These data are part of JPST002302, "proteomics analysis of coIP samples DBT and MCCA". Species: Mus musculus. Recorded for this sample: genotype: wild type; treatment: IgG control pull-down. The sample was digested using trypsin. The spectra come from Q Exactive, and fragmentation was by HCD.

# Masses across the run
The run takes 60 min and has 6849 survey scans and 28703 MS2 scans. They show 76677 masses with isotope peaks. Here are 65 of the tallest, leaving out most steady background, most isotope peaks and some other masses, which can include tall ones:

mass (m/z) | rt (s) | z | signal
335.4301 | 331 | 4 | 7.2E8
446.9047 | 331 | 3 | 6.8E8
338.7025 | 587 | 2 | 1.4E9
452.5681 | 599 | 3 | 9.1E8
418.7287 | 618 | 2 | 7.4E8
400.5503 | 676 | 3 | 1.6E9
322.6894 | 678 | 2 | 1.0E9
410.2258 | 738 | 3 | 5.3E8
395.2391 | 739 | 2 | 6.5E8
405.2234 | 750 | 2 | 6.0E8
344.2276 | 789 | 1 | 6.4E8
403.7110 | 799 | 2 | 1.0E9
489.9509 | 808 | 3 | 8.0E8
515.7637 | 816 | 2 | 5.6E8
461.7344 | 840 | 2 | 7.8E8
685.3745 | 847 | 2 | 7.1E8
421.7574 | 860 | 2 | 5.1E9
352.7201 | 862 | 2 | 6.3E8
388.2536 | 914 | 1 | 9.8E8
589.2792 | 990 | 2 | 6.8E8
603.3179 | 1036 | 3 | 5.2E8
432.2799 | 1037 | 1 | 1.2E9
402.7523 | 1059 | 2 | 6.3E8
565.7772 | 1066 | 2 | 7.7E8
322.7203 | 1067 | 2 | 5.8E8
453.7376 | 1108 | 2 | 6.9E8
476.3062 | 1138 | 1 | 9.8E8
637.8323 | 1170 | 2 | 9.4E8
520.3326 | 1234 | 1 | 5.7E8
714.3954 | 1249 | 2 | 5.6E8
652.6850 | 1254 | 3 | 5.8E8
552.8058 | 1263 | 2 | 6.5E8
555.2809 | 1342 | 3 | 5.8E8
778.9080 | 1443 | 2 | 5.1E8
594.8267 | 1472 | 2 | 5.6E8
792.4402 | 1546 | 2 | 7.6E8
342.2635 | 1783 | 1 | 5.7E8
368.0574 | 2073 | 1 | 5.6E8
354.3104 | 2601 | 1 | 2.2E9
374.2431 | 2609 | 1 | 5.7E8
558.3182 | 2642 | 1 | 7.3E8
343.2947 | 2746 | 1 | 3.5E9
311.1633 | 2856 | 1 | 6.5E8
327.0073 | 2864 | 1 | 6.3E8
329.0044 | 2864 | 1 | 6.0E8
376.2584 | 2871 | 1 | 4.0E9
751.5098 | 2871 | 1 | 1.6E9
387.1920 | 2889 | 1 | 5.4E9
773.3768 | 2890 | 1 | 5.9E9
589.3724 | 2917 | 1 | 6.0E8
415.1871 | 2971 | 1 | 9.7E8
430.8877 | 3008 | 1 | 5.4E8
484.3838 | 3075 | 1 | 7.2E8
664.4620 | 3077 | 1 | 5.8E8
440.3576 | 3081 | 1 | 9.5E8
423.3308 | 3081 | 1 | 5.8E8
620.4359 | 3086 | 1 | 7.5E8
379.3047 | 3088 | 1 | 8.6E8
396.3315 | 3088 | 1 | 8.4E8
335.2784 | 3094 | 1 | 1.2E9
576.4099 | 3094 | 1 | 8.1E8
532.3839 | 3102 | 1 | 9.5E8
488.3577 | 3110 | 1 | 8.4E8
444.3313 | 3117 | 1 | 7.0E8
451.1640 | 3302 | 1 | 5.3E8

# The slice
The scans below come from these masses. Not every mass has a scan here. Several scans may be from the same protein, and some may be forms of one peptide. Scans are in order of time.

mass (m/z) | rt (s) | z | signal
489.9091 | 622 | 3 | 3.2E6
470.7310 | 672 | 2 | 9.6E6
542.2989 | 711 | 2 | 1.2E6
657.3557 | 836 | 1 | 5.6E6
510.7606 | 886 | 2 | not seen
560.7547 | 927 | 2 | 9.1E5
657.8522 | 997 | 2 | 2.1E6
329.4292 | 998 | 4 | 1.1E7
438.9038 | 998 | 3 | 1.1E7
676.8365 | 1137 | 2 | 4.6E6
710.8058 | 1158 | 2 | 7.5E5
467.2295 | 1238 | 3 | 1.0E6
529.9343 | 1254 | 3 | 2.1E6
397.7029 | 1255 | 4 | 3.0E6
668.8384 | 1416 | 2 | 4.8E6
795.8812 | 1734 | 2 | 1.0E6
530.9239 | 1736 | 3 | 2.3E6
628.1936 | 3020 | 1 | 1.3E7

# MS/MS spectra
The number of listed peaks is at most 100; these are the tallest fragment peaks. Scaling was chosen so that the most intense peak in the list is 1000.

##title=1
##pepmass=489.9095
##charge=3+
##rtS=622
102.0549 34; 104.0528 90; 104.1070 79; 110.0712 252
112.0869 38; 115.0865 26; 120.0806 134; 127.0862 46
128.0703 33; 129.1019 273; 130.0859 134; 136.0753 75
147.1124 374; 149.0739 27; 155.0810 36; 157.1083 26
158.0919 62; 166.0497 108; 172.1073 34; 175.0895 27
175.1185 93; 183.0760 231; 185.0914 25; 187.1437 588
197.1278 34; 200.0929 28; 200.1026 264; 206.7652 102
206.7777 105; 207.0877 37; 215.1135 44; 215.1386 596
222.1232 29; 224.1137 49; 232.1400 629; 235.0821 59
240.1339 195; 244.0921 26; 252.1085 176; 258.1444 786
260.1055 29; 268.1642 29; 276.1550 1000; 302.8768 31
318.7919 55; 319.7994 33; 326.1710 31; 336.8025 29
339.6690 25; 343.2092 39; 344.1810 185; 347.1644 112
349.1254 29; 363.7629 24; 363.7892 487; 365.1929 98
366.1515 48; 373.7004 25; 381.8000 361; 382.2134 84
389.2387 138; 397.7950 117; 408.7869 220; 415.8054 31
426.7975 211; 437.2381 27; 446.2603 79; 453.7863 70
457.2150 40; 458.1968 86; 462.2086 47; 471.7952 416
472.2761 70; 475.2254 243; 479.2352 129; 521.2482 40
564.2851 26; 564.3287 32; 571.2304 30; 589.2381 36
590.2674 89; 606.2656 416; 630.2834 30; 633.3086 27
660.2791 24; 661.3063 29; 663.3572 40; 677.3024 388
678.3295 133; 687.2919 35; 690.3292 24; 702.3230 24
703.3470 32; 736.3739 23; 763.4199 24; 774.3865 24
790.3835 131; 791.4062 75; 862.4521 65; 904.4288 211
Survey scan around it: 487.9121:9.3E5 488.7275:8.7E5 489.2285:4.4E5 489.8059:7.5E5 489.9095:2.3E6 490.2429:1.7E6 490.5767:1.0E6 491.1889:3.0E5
Match: AQINHNIAMQN[Deamidated]GR (very strong)
Protein: Myozenin-2 (Myoz2, Q9JJW5)
Explained peaks: [(104.0528, "imm(M)"), (110.0712, "imm(H)"), (112.0869, "imm(R-NH3)"), (157.1083, "y1-H2O"), (158.0919, "y1-NH3"), (172.1073, "a2"), (175.1185, "y1"), (183.0760, "b2-NH3"), (200.1026, "b2"), (215.1135, "y2-NH3"), (232.1400, "y2"), (339.6690, "b6 2+"), (347.1644, "y3"), (365.1929, "int. INH"), (366.1515, "int. NHN"), (457.2150, "y4-H2O"), (458.1968, "y4-NH3"), (475.2254, "y4"), (479.2352, "int. INHN"), (521.2482, "y9 2+"), (564.2851, "b5"), (589.2381, "y5-NH3"), (606.2656, "y5"), (660.2791, "y6-NH3"), (661.3063, "b6-NH3"), (677.3024, "y6"), (678.3295, "b6"), (690.3292, "y12-NH3 2+"), (774.3865, "b7-NH3"), (790.3835, "y7"), (862.4521, "b8"), (904.4288, "y8")]

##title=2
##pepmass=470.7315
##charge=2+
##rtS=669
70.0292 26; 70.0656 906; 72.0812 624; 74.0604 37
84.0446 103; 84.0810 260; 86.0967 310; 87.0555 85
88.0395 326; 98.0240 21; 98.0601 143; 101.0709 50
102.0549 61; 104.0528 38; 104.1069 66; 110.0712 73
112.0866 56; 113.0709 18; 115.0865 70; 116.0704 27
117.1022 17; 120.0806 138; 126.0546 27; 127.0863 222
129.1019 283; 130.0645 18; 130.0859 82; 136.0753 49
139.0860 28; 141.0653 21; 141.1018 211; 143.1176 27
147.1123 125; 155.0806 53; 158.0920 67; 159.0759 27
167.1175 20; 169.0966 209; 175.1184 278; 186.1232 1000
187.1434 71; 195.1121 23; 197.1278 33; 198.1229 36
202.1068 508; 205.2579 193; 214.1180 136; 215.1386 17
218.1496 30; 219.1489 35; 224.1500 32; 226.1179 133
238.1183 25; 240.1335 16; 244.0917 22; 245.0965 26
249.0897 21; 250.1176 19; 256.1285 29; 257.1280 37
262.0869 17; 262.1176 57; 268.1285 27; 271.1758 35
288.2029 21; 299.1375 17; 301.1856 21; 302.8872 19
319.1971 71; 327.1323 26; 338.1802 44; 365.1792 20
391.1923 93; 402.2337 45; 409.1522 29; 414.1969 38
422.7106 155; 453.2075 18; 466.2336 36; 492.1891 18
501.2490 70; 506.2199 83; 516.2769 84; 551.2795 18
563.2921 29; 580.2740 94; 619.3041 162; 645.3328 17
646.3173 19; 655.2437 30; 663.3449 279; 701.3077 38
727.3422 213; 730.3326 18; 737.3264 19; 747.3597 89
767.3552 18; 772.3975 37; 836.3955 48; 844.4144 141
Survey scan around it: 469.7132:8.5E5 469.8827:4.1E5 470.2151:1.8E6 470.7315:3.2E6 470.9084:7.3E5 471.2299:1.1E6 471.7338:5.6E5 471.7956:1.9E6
Match: NVFNM[Oxidation]TAK (very strong)
Protein: Small ribosomal subunit protein uS5m (Mrps5, Q99N87)
Explained peaks: [(72.0812, "imm(V)"), (74.0604, "imm(T)"), (84.0810, "imm(K-NH3)"), (87.0555, "a1"), (104.0528, "imm(M)"), (120.0806, "imm(F)"), (129.1019, "y1-H2O"), (130.0859, "y1-NH3"), (147.1123, "y1"), (186.1232, "a2"), (214.1180, "b2"), (218.1496, "y2"), (301.1856, "y3-H2O"), (319.1971, "y3"), (402.2337, "y4-CH4SO"), (409.1522, "int. FNM[Oxidation]"), (466.2336, "y4"), (516.2769, "y5-CH4SO"), (580.2740, "y5"), (663.3449, "y6-CH4SO"), (727.3422, "y6")]

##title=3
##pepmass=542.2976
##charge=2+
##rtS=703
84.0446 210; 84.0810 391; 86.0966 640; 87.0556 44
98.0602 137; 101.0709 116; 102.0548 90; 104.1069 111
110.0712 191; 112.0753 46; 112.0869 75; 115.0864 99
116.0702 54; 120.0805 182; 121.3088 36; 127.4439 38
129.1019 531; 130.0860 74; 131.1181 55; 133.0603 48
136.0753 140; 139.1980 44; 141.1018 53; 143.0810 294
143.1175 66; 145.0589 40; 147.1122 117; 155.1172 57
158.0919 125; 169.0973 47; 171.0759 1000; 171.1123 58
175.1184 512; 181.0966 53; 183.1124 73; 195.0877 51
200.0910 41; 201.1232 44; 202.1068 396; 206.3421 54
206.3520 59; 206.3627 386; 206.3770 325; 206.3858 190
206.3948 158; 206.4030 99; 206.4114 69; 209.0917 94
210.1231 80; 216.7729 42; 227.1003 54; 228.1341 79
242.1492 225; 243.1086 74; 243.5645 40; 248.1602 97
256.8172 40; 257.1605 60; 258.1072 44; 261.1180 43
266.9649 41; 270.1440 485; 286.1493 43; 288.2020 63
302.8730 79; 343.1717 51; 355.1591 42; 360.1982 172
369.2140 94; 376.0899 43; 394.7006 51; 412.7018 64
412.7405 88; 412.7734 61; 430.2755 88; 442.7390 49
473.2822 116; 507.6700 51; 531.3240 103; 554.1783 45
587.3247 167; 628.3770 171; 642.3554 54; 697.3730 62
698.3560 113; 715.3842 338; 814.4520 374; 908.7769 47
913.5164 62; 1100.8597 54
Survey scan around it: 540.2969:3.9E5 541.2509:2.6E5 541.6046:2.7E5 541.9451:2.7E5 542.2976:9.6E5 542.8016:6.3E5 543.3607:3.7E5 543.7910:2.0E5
Match: [Delta:H(2)C(2)]-SGVVQNIGQR (strong)
Protein: Small ribosomal subunit protein uS5m (Mrps5, Q99N87)
Explained peaks: [(84.0446, "imm(Q-NH3)"), (86.0966, "imm(L/I)"), (87.0556, "imm(N)"), (101.0709, "imm(Q)"), (112.0869, "imm(R-NH3)"), (143.0810, "a2"), (143.1175, "int. IG-CO"), (158.0919, "y1-NH3"), (171.0759, "b2"), (171.1123, "int. IG"), (175.1184, "y1"), (228.1341, "int. VQ"), (242.1492, "a3"), (243.1086, "int. QN"), (270.1440, "b3"), (286.1493, "y2-NH3"), (343.1717, "y3-NH3"), (360.1982, "y3"), (369.2140, "b4"), (473.2822, "y4"), (587.3247, "y5"), (698.3560, "y6-NH3"), (715.3842, "y6"), (814.4520, "y7"), (913.5164, "y8")]

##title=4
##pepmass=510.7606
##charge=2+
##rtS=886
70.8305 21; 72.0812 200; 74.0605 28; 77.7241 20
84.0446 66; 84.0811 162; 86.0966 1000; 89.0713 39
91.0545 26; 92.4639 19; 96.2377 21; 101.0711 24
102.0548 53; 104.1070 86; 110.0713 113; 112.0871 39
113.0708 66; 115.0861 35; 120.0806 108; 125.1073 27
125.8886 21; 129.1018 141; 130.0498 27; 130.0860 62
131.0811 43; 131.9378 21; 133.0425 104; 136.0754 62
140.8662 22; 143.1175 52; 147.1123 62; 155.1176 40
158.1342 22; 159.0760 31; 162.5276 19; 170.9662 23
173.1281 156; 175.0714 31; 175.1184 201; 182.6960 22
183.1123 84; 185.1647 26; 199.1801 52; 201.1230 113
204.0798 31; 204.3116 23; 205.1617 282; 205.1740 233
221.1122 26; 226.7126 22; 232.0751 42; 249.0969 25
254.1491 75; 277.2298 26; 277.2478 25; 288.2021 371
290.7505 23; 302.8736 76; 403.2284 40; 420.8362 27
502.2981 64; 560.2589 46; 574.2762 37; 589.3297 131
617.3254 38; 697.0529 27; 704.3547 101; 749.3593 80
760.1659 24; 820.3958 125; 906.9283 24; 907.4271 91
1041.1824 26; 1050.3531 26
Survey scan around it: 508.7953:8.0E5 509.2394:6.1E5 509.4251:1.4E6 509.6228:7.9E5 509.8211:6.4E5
Match: LSAC[Carbamidomethyl]SVDIR (very strong)
Protein: Transcription termination factor 2, mitochondrial (Mterf2, Q8BKY8)
Explained peaks: [(72.0812, "imm(V)"), (86.0966, "imm(L/I)"), (112.0871, "imm(R-NH3)"), (131.0811, "int. SA-CO"), (133.0425, "imm(C(cam))"), (159.0760, "int. SA"), (173.1281, "a2"), (175.1184, "y1"), (183.1123, "b2-H2O"), (201.1230, "b2"), (204.0798, "int. AC[Carbamidomethyl]-CO"), (232.0751, "int. AC[Carbamidomethyl]"), (254.1491, "b3-H2O"), (288.2021, "y2"), (403.2284, "y3"), (502.2981, "y4"), (589.3297, "y5"), (749.3593, "y6"), (820.3958, "y7"), (907.4271, "y8")]

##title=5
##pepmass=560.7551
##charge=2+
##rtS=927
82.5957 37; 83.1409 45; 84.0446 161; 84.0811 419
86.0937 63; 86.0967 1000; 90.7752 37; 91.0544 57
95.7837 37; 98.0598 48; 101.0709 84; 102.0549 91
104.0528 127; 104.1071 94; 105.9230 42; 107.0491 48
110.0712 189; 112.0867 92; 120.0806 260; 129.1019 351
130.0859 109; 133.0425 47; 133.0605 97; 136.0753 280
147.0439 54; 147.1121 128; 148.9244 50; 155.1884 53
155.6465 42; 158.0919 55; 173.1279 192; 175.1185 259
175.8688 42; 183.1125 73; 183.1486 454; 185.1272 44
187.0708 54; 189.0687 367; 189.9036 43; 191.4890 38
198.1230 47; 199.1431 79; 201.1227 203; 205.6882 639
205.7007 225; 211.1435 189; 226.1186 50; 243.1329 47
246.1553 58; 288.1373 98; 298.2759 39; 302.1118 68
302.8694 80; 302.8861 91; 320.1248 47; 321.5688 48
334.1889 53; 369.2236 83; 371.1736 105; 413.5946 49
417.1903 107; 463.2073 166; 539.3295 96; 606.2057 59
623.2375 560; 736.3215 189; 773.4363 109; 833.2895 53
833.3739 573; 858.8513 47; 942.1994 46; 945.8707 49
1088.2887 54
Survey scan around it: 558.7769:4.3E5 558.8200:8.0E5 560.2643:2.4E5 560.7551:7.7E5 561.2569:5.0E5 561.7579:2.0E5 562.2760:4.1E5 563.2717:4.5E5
Match: MGVPIC[Carbamidomethyl]GAC[Carbamidomethyl]R (strong)
Protein: LIM and senescent cell antigen-like-containing domain protein 1 (Lims1, Q99JW4)
Explained peaks: [(86.0967, "imm(L/I)"), (104.0528, "imm(M)"), (112.0867, "imm(R-NH3)"), (133.0425, "imm(C(cam))"), (158.0919, "y1-NH3"), (175.1185, "y1"), (189.0687, "b2"), (288.1373, "b3"), (371.1736, "int. PIC[Carbamidomethyl]"), (417.1903, "y7 2+"), (463.2073, "y4"), (606.2057, "y5-NH3"), (623.2375, "y5"), (736.3215, "y6"), (833.3739, "y7")]

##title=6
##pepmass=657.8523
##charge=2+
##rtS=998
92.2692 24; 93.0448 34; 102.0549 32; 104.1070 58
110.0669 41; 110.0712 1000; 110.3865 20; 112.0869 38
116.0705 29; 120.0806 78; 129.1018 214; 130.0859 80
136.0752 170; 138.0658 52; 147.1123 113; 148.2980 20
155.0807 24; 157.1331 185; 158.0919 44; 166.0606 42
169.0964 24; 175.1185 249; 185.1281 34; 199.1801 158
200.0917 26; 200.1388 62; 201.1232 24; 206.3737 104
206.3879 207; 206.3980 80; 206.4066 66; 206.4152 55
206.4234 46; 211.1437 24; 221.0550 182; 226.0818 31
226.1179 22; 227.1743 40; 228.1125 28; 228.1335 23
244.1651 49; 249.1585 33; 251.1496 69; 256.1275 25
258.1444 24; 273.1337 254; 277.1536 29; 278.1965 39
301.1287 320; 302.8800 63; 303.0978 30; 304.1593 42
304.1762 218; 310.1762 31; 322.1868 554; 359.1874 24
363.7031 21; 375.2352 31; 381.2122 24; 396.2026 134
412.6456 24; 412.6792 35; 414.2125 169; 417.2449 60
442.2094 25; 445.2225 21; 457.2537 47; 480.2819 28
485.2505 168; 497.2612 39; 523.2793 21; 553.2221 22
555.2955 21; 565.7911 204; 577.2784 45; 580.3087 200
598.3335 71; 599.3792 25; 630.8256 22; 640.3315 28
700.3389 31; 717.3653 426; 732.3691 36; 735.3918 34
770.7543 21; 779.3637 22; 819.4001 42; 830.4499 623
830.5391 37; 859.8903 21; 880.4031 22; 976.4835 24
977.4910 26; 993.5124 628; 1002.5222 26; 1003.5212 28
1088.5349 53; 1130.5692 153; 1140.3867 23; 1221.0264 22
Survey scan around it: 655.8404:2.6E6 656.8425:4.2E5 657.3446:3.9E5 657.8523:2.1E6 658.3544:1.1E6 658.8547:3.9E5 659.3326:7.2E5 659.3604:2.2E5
Match: AIHYLHYIER (very strong)
Protein: Small ribosomal subunit protein uS5m (Mrps5, Q99N87)
Explained peaks: [(102.0549, "imm(E)"), (110.0712, "imm(H)"), (112.0869, "imm(R-NH3)"), (136.0752, "imm(Y)"), (157.1331, "a2"), (158.0919, "y1-NH3"), (175.1185, "y1"), (185.1281, "b2"), (249.1585, "int. YL-CO"), (251.1496, "int. IH"), (273.1337, "int. HY-CO"), (277.1536, "int. YL"), (301.1287, "int. HY"), (304.1593, "y2"), (304.1762, "b3-H2O"), (322.1868, "b3"), (359.1874, "y5 2+"), (414.2125, "int. IHY"), (417.2449, "y3"), (457.2537, "a4"), (485.2505, "b4"), (497.2612, "y7 2+"), (565.7911, "y8 2+"), (577.2784, "int. YLHY"), (580.3087, "y4"), (598.3335, "b5"), (700.3389, "y5-NH3"), (717.3653, "y5"), (735.3918, "b6"), (830.4499, "y6"), (976.4835, "y7-NH3"), (977.4910, "y7-NH3 isotope"), (993.5124, "y7"), (1130.5692, "y8")]
Likely also present: IIENLHDVAYK, charge 2, m/z 657.86; its peaks: y1 147.1123, b2 227.1743, y2 310.1762, y3 381.2122, y4 480.2819, y6 732.3691, y9 1088.5349

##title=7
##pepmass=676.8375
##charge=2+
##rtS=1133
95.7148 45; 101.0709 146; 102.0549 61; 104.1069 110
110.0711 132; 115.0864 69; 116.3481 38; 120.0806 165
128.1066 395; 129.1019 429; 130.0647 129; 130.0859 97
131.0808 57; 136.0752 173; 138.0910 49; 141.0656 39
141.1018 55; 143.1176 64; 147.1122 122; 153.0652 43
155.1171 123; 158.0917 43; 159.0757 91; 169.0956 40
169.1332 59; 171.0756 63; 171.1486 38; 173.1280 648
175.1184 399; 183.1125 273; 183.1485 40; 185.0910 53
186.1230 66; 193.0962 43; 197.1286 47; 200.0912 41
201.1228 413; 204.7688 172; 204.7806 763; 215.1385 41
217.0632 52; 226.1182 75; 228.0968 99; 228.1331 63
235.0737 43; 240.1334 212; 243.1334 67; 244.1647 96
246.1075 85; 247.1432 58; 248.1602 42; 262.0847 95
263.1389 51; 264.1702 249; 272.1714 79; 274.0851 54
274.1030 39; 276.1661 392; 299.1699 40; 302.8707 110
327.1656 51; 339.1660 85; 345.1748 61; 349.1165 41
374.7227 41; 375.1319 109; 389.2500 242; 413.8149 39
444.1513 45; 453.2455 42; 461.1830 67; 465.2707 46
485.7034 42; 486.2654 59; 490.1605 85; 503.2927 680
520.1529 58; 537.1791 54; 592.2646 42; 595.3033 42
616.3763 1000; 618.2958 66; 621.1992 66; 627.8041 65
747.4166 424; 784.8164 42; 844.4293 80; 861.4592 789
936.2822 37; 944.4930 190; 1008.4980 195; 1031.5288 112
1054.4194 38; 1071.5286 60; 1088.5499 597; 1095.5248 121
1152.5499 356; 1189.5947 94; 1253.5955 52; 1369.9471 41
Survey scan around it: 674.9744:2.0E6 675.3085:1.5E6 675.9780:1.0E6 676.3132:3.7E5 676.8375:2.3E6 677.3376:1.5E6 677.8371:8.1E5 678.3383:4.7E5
Match: VTGSM[Oxidation]NMLNLTR (very strong)
Protein: Small ribosomal subunit protein uS5m (Mrps5, Q99N87)
Explained peaks: [(131.0808, "int. TG-CO"), (141.0656, "int. TG-H2O"), (158.0917, "y1-NH3"), (159.0757, "int. TG"), (173.1280, "a2"), (175.1184, "y1"), (183.1125, "b2-H2O"), (197.1286, "int. LT-H2O"), (201.1228, "b2"), (215.1385, "int. LT"), (217.0632, "int. SM[Oxidation]-H2O"), (228.0968, "int. TGS-H2O"), (228.1331, "int. LN"), (235.0737, "int. SM[Oxidation]"), (240.1334, "b3-H2O"), (246.1075, "int. TGS"), (262.0847, "int. M[Oxidation]N"), (276.1661, "y2"), (327.1656, "b4-H2O"), (345.1748, "b4"), (349.1165, "int. SM[Oxidation]N"), (389.2500, "y3"), (486.2654, "y4-NH3"), (503.2927, "y4"), (616.3763, "y5"), (618.2958, "y11-H2O 2+"), (747.4166, "y6"), (844.4293, "y7-NH3"), (861.4592, "y7"), (944.4930, "y8-CH4SO"), (1008.4980, "y8"), (1031.5288, "y9-CH4SO"), (1088.5499, "y10-CH4SO"), (1095.5248, "y9"), (1152.5499, "y10"), (1189.5947, "y11-CH4SO"), (1253.5955, "y11")]

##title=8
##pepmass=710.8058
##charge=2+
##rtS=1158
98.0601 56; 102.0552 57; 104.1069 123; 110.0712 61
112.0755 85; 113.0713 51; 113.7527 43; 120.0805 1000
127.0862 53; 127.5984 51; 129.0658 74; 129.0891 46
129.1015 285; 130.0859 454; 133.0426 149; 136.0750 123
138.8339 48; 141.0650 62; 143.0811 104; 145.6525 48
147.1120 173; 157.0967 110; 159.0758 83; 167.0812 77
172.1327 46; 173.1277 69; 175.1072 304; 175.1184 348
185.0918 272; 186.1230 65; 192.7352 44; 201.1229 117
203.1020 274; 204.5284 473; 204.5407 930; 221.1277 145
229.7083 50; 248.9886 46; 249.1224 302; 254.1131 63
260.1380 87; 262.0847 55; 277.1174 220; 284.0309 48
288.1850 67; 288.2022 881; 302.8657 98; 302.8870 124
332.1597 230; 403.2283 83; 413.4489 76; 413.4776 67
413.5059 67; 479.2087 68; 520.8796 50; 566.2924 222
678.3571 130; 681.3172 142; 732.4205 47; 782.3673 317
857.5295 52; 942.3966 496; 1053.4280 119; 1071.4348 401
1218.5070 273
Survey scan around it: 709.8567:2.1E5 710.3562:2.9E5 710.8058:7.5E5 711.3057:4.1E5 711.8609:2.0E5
Match: TTFEC[Carbamidomethyl]TDYDLR (very strong)
Protein: Transcription termination factor 2, mitochondrial (Mterf2, Q8BKY8)
Explained peaks: [(102.0552, "imm(E)"), (120.0805, "imm(F)"), (133.0426, "imm(C(cam))"), (136.0750, "imm(Y)"), (175.1072, "a2"), (175.1184, "y1"), (185.0918, "b2-H2O"), (203.1020, "b2"), (221.1277, "int. TF-CO"), (249.1224, "int. TF"), (262.0847, "int. C[Carbamidomethyl]T"), (277.1174, "int. FE"), (288.2022, "y2"), (332.1597, "b3-H2O"), (403.2283, "y3"), (479.2087, "b4"), (566.2924, "y4"), (681.3172, "y5"), (782.3673, "y6"), (942.3966, "y7"), (1053.4280, "y8-H2O"), (1071.4348, "y8"), (1218.5070, "y9")]

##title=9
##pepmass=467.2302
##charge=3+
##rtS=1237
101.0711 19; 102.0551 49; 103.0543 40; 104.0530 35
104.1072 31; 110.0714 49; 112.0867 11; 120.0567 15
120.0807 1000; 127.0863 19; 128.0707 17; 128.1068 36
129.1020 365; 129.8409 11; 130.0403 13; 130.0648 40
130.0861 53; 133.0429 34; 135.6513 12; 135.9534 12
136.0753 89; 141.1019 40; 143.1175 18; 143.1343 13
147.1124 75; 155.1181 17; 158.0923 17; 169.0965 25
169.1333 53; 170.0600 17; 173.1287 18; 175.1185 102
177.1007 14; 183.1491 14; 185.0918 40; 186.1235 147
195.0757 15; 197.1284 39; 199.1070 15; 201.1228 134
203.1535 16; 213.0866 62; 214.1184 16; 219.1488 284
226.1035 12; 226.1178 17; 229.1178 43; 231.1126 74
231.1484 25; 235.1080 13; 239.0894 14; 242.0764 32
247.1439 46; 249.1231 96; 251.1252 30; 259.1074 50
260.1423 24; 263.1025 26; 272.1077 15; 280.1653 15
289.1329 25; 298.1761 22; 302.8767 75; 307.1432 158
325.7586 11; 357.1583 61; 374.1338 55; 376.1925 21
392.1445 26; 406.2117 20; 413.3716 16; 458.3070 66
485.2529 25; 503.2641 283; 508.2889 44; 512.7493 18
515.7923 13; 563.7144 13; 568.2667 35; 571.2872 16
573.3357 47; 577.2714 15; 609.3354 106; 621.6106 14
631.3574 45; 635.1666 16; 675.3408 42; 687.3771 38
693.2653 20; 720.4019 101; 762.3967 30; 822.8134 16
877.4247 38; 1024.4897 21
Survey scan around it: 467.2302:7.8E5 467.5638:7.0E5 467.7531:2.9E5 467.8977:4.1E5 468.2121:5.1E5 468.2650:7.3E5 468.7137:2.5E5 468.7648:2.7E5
Match: FVEFDMKPVC[Carbamidomethyl]K (very strong)
Protein: LIM and senescent cell antigen-like-containing domain protein 1 (Lims1, Q99JW4) (or a close relative)
Explained peaks: [(102.0551, "imm(E)"), (104.0530, "imm(M)"), (120.0807, "imm(F)"), (129.1020, "y1-H2O"), (130.0861, "y1-NH3"), (133.0429, "imm(C(cam))"), (147.1124, "y1"), (169.1333, "int. PV-CO"), (197.1284, "int. PV"), (201.1228, "int. VE-CO"), (219.1488, "a2"), (229.1178, "int. VE"), (235.1080, "int. FD-CO"), (247.1439, "b2"), (260.1423, "int. MK"), (263.1025, "int. FD"), (289.1329, "y2-H2O"), (307.1432, "y2"), (357.1583, "int. PVC[Carbamidomethyl]"), (374.1338, "int. EFD-H2O"), (392.1445, "int. EFD"), (406.2117, "y3"), (485.2529, "y4-H2O"), (503.2641, "y4"), (512.7493, "y8 2+"), (568.2667, "y9-H2O 2+"), (577.2714, "y9 2+"), (631.3574, "y5"), (762.3967, "y6"), (877.4247, "y7"), (1024.4897, "y8")]

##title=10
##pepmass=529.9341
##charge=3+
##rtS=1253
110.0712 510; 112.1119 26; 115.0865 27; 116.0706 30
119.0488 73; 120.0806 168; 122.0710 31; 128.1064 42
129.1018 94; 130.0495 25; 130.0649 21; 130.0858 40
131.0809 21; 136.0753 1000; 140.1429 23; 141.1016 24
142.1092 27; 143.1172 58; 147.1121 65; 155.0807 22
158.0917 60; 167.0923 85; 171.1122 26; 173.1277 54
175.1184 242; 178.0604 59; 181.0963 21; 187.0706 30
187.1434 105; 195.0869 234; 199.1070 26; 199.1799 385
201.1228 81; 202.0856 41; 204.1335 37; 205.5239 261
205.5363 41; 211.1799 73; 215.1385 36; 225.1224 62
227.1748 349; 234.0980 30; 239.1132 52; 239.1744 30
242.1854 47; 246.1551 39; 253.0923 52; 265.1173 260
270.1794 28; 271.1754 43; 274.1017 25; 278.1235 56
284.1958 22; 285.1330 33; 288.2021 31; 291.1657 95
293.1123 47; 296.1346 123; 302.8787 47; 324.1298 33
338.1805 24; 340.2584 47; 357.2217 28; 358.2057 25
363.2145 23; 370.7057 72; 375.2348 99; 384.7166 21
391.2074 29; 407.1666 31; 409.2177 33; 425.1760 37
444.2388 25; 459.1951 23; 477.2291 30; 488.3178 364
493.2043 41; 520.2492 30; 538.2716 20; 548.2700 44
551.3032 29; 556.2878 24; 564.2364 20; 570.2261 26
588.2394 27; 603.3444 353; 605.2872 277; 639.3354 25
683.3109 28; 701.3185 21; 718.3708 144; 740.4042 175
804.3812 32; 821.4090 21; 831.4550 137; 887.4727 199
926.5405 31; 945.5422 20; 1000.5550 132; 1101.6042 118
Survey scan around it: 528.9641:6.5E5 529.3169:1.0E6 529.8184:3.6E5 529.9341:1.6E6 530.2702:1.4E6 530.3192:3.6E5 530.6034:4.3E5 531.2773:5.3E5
Match: YEGHTIFHDISLR (very strong)
Protein: Small ribosomal subunit protein uS5m (Mrps5, Q99N87)
Explained peaks: [(110.0712, "imm(H)"), (120.0806, "imm(F)"), (136.0753, "imm(Y)"), (158.0917, "y1-NH3"), (167.0923, "int. GH-CO"), (173.1277, "int. IS-CO"), (175.1184, "y1"), (187.0706, "int. EG"), (187.1434, "int. TI-CO"), (195.0869, "int. GH"), (201.1228, "int. IS"), (215.1385, "int. TI"), (239.1132, "int. HT"), (253.0923, "int. HD"), (265.1173, "a2"), (271.1754, "y2-NH3"), (278.1235, "int. GHT-H2O"), (285.1330, "int. FH"), (288.2021, "y2"), (293.1123, "b2"), (296.1346, "int. GHT"), (324.1298, "int. EGH"), (357.2217, "y3-H2O"), (358.2057, "y3-NH3"), (370.7057, "y6 2+"), (375.2348, "y3"), (409.2177, "int. GHTI"), (425.1760, "int. EGHT"), (444.2388, "y7 2+"), (488.3178, "y4"), (551.3032, "y9 2+"), (570.2261, "b5-H2O"), (588.2394, "b5"), (603.3444, "y5"), (639.3354, "y11-H2O 2+"), (683.3109, "b6-H2O"), (701.3185, "b6"), (740.4042, "y6"), (887.4727, "y7"), (1000.5550, "y8"), (1101.6042, "y9")]

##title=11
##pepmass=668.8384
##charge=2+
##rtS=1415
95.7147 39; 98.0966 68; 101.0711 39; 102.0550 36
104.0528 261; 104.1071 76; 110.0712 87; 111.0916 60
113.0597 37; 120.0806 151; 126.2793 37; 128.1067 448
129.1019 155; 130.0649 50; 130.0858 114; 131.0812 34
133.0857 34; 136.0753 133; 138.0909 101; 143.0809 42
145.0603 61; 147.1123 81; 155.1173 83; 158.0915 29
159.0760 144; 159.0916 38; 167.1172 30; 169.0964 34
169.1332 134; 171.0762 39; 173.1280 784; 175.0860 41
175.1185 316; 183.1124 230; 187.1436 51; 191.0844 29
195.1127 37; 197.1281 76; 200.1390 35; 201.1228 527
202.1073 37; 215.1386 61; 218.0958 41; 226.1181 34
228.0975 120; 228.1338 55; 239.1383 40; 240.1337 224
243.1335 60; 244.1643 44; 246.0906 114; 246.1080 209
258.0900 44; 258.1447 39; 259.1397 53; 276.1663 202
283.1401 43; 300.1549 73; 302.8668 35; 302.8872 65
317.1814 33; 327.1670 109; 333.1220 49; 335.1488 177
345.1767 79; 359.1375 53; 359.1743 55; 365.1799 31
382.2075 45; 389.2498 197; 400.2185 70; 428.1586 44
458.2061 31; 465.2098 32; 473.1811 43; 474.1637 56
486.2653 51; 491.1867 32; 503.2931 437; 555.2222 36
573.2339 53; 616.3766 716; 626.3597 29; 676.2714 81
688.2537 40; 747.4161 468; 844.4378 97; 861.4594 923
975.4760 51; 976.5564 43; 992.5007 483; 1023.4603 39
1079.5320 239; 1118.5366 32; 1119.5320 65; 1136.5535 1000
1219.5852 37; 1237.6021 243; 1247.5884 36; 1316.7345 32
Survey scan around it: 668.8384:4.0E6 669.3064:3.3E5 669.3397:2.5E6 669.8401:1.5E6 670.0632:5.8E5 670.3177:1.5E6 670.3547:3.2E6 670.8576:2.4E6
Relative to scan 7, the neutral mass is about 16.00 Da lighter. Recurring here: that scan's b4, y1, y2, y3, y4, y5, y6 and y7. Moved by the same mass: that scan's y8 to 992.5007, y9 to 1079.5320, y10 to 1136.5535, y11 to 1237.6021.
Match: VTGSMNMLNLTR (very strong)
Protein: Small ribosomal subunit protein uS5m (Mrps5, Q99N87)
Explained peaks: [(104.0528, "imm(M)"), (131.0812, "int. TG-CO"), (145.0603, "int. GS"), (158.0915, "y1-NH3"), (159.0760, "int. TG"), (173.1280, "a2"), (175.1185, "y1"), (183.1124, "b2-H2O"), (187.1436, "int. LT-CO"), (197.1281, "int. LT-H2O"), (200.1390, "int. LN-CO"), (201.1228, "b2"), (215.1386, "int. LT"), (218.0958, "int. MN-CO"), (228.0975, "int. TGS-H2O"), (228.1338, "int. LN"), (240.1337, "b3-H2O"), (246.0906, "int. MN"), (246.1080, "int. TGS"), (258.1447, "b3"), (259.1397, "y2-NH3"), (276.1663, "y2"), (317.1814, "a4"), (327.1670, "b4-H2O"), (333.1220, "int. SMN"), (345.1767, "b4"), (359.1743, "int. NML"), (389.2498, "y3"), (458.2061, "b5-H2O"), (486.2653, "y4-NH3"), (503.2931, "y4"), (573.2339, "b6-NH3"), (616.3766, "y5"), (747.4161, "y6"), (844.4378, "y7-NH3"), (861.4594, "y7"), (975.4760, "y8-NH3"), (992.5007, "y8"), (1079.5320, "y9"), (1118.5366, "y10-H2O"), (1119.5320, "y10-NH3"), (1136.5535, "y10"), (1219.5852, "y11-H2O"), (1237.6021, "y11")]

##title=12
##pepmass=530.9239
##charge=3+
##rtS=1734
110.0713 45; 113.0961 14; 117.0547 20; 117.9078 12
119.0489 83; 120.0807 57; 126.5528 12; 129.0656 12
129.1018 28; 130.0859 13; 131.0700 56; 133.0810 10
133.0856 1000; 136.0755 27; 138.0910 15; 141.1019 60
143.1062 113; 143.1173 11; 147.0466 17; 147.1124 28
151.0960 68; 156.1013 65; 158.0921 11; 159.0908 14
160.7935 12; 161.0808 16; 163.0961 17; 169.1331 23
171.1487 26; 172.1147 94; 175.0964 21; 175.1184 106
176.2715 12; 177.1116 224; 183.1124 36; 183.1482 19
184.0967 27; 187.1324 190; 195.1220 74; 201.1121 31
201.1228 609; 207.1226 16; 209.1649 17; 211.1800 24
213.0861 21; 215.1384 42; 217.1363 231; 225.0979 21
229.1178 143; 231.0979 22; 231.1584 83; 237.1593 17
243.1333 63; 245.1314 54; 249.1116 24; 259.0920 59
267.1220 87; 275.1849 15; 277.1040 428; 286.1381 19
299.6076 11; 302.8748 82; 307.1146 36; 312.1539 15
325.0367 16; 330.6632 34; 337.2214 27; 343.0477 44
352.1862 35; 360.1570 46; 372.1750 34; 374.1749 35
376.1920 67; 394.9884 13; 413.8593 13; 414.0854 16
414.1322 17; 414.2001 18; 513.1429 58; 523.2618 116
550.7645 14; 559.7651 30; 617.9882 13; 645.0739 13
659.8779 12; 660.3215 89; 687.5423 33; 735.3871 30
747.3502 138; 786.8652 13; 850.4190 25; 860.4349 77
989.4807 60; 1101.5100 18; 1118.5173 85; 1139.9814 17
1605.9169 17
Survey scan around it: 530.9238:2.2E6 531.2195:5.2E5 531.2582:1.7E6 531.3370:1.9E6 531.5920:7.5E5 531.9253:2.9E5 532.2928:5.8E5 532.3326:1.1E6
Match: DIMIEELSHFSNR (very strong)
Protein: Myozenin-2 (Myoz2, Q9JJW5)
Explained peaks: [(110.0713, "imm(H)"), (120.0807, "imm(F)"), (158.0921, "y1-NH3"), (175.1184, "y1"), (201.1228, "a2"), (229.1178, "b2"), (330.6632, "y5 2+"), (360.1570, "b3"), (372.1750, "int. IEE"), (374.1749, "y6 2+"), (376.1920, "y3"), (523.2618, "y4"), (559.7651, "y9 2+"), (660.3215, "y5"), (747.3502, "y6"), (860.4349, "y7"), (989.4807, "y8"), (1118.5173, "y9")]

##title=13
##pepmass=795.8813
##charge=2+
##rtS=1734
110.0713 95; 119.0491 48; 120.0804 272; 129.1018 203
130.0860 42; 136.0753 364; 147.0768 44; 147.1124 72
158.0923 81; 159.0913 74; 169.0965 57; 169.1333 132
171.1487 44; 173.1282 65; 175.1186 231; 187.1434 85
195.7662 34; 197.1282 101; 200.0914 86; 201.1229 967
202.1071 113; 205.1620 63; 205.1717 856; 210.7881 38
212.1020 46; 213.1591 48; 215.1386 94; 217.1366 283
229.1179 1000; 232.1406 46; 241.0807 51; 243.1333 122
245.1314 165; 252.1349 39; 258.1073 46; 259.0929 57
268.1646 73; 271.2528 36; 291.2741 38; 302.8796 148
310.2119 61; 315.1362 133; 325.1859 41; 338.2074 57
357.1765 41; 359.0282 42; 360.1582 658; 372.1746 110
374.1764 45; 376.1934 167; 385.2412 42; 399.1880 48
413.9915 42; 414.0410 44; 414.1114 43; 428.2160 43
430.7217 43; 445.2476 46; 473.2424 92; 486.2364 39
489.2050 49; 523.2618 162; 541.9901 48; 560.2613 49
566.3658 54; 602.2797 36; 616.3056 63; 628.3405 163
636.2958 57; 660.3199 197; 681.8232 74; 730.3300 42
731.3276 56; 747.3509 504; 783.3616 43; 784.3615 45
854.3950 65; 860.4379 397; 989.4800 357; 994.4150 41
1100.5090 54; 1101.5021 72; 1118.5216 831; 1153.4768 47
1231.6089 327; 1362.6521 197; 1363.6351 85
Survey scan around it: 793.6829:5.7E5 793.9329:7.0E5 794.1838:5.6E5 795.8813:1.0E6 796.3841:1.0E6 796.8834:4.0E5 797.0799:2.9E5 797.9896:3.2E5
Same neutral mass as scan 12, at another charge and at about the same time. Shared peaks include scan 12's y3, y4, y5, y6, y6 2+, y7, y8 and y9.
Match: DIMIEELSHFSNR (very strong)
Protein: Myozenin-2 (Myoz2, Q9JJW5)
Explained peaks: [(110.0713, "imm(H)"), (120.0804, "imm(F)"), (158.0923, "y1-NH3"), (175.1186, "y1"), (201.1229, "a2"), (215.1386, "int. IE-CO"), (217.1366, "int. IM-CO"), (229.1179, "b2"), (241.0807, "int. EE-H2O"), (243.1333, "int. IE"), (245.1314, "int. IM"), (259.0929, "int. EE"), (360.1582, "b3"), (372.1746, "int. IEE"), (374.1764, "y6 2+"), (376.1934, "y3"), (430.7217, "y7 2+"), (445.2476, "a4"), (473.2424, "b4"), (486.2364, "y8-H2O 2+"), (523.2618, "y4"), (602.2797, "b5"), (616.3056, "y10 2+"), (660.3199, "y5"), (681.8232, "y11 2+"), (730.3300, "y6-NH3"), (731.3276, "b6"), (747.3509, "y6"), (860.4379, "y7"), (989.4800, "y8"), (1100.5090, "y9-H2O"), (1101.5021, "y9-NH3"), (1118.5216, "y9"), (1231.6089, "y10"), (1362.6521, "y11")]

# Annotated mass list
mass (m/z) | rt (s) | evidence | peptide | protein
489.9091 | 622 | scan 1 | AQINHNIAMQN[Deamidated]GR | Myoz2
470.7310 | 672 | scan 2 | NVFNM[Oxidation]TAK | Mrps5
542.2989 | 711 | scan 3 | [Delta:H(2)C(2)]-SGVVQNIGQR | Mrps5
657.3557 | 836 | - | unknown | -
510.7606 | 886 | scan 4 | LSAC[Carbamidomethyl]SVDIR | Mterf2
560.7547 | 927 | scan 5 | MGVPIC[Carbamidomethyl]GAC[Carbamidomethyl]R | Lims1
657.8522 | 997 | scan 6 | AIHYLHYIER | Mrps5
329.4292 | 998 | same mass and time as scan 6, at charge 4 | AIHYLHYIER | Mrps5
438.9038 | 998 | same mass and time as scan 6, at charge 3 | AIHYLHYIER | Mrps5
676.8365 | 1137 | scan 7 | VTGSM[Oxidation]NMLNLTR | Mrps5
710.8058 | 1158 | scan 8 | TTFEC[Carbamidomethyl]TDYDLR | Mterf2
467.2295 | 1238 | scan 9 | FVEFDMKPVC[Carbamidomethyl]K | Lims1 (or a close relative)
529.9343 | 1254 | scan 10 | YEGHTIFHDISLR | Mrps5
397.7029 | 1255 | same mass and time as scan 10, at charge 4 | YEGHTIFHDISLR | Mrps5
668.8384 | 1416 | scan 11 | VTGSMNMLNLTR | Mrps5
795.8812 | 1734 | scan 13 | DIMIEELSHFSNR | Myoz2
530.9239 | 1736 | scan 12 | DIMIEELSHFSNR | Myoz2
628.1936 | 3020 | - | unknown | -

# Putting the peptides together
- Scans 1, 12 and 13: 2 peptides of Myozenin-2 (Myoz2, Q9JJW5). These scans cover residues 41-53 and 79-91 of its 264 residues.
- Scans 2, 3, 6, 7, 10 and 11: 5 peptides of Small ribosomal subunit protein uS5m (Mrps5, Q99N87). These scans cover residues 153-162, 229-236, 277-299 and 338-349 of its 432 residues.
- Scans 4 and 8: 2 peptides of Transcription termination factor 2, mitochondrial (Mterf2, Q8BKY8). These scans cover residues 52-60 and 272-282 of its 385 residues.
- Scans 5 and 9: 2 peptides of LIM and senescent cell antigen-like-containing domain protein 1 (Lims1, Q99JW4). These scans cover residues 188-197 and 291-301 of its 325 residues. 1 of the peptides could also come from a close relative.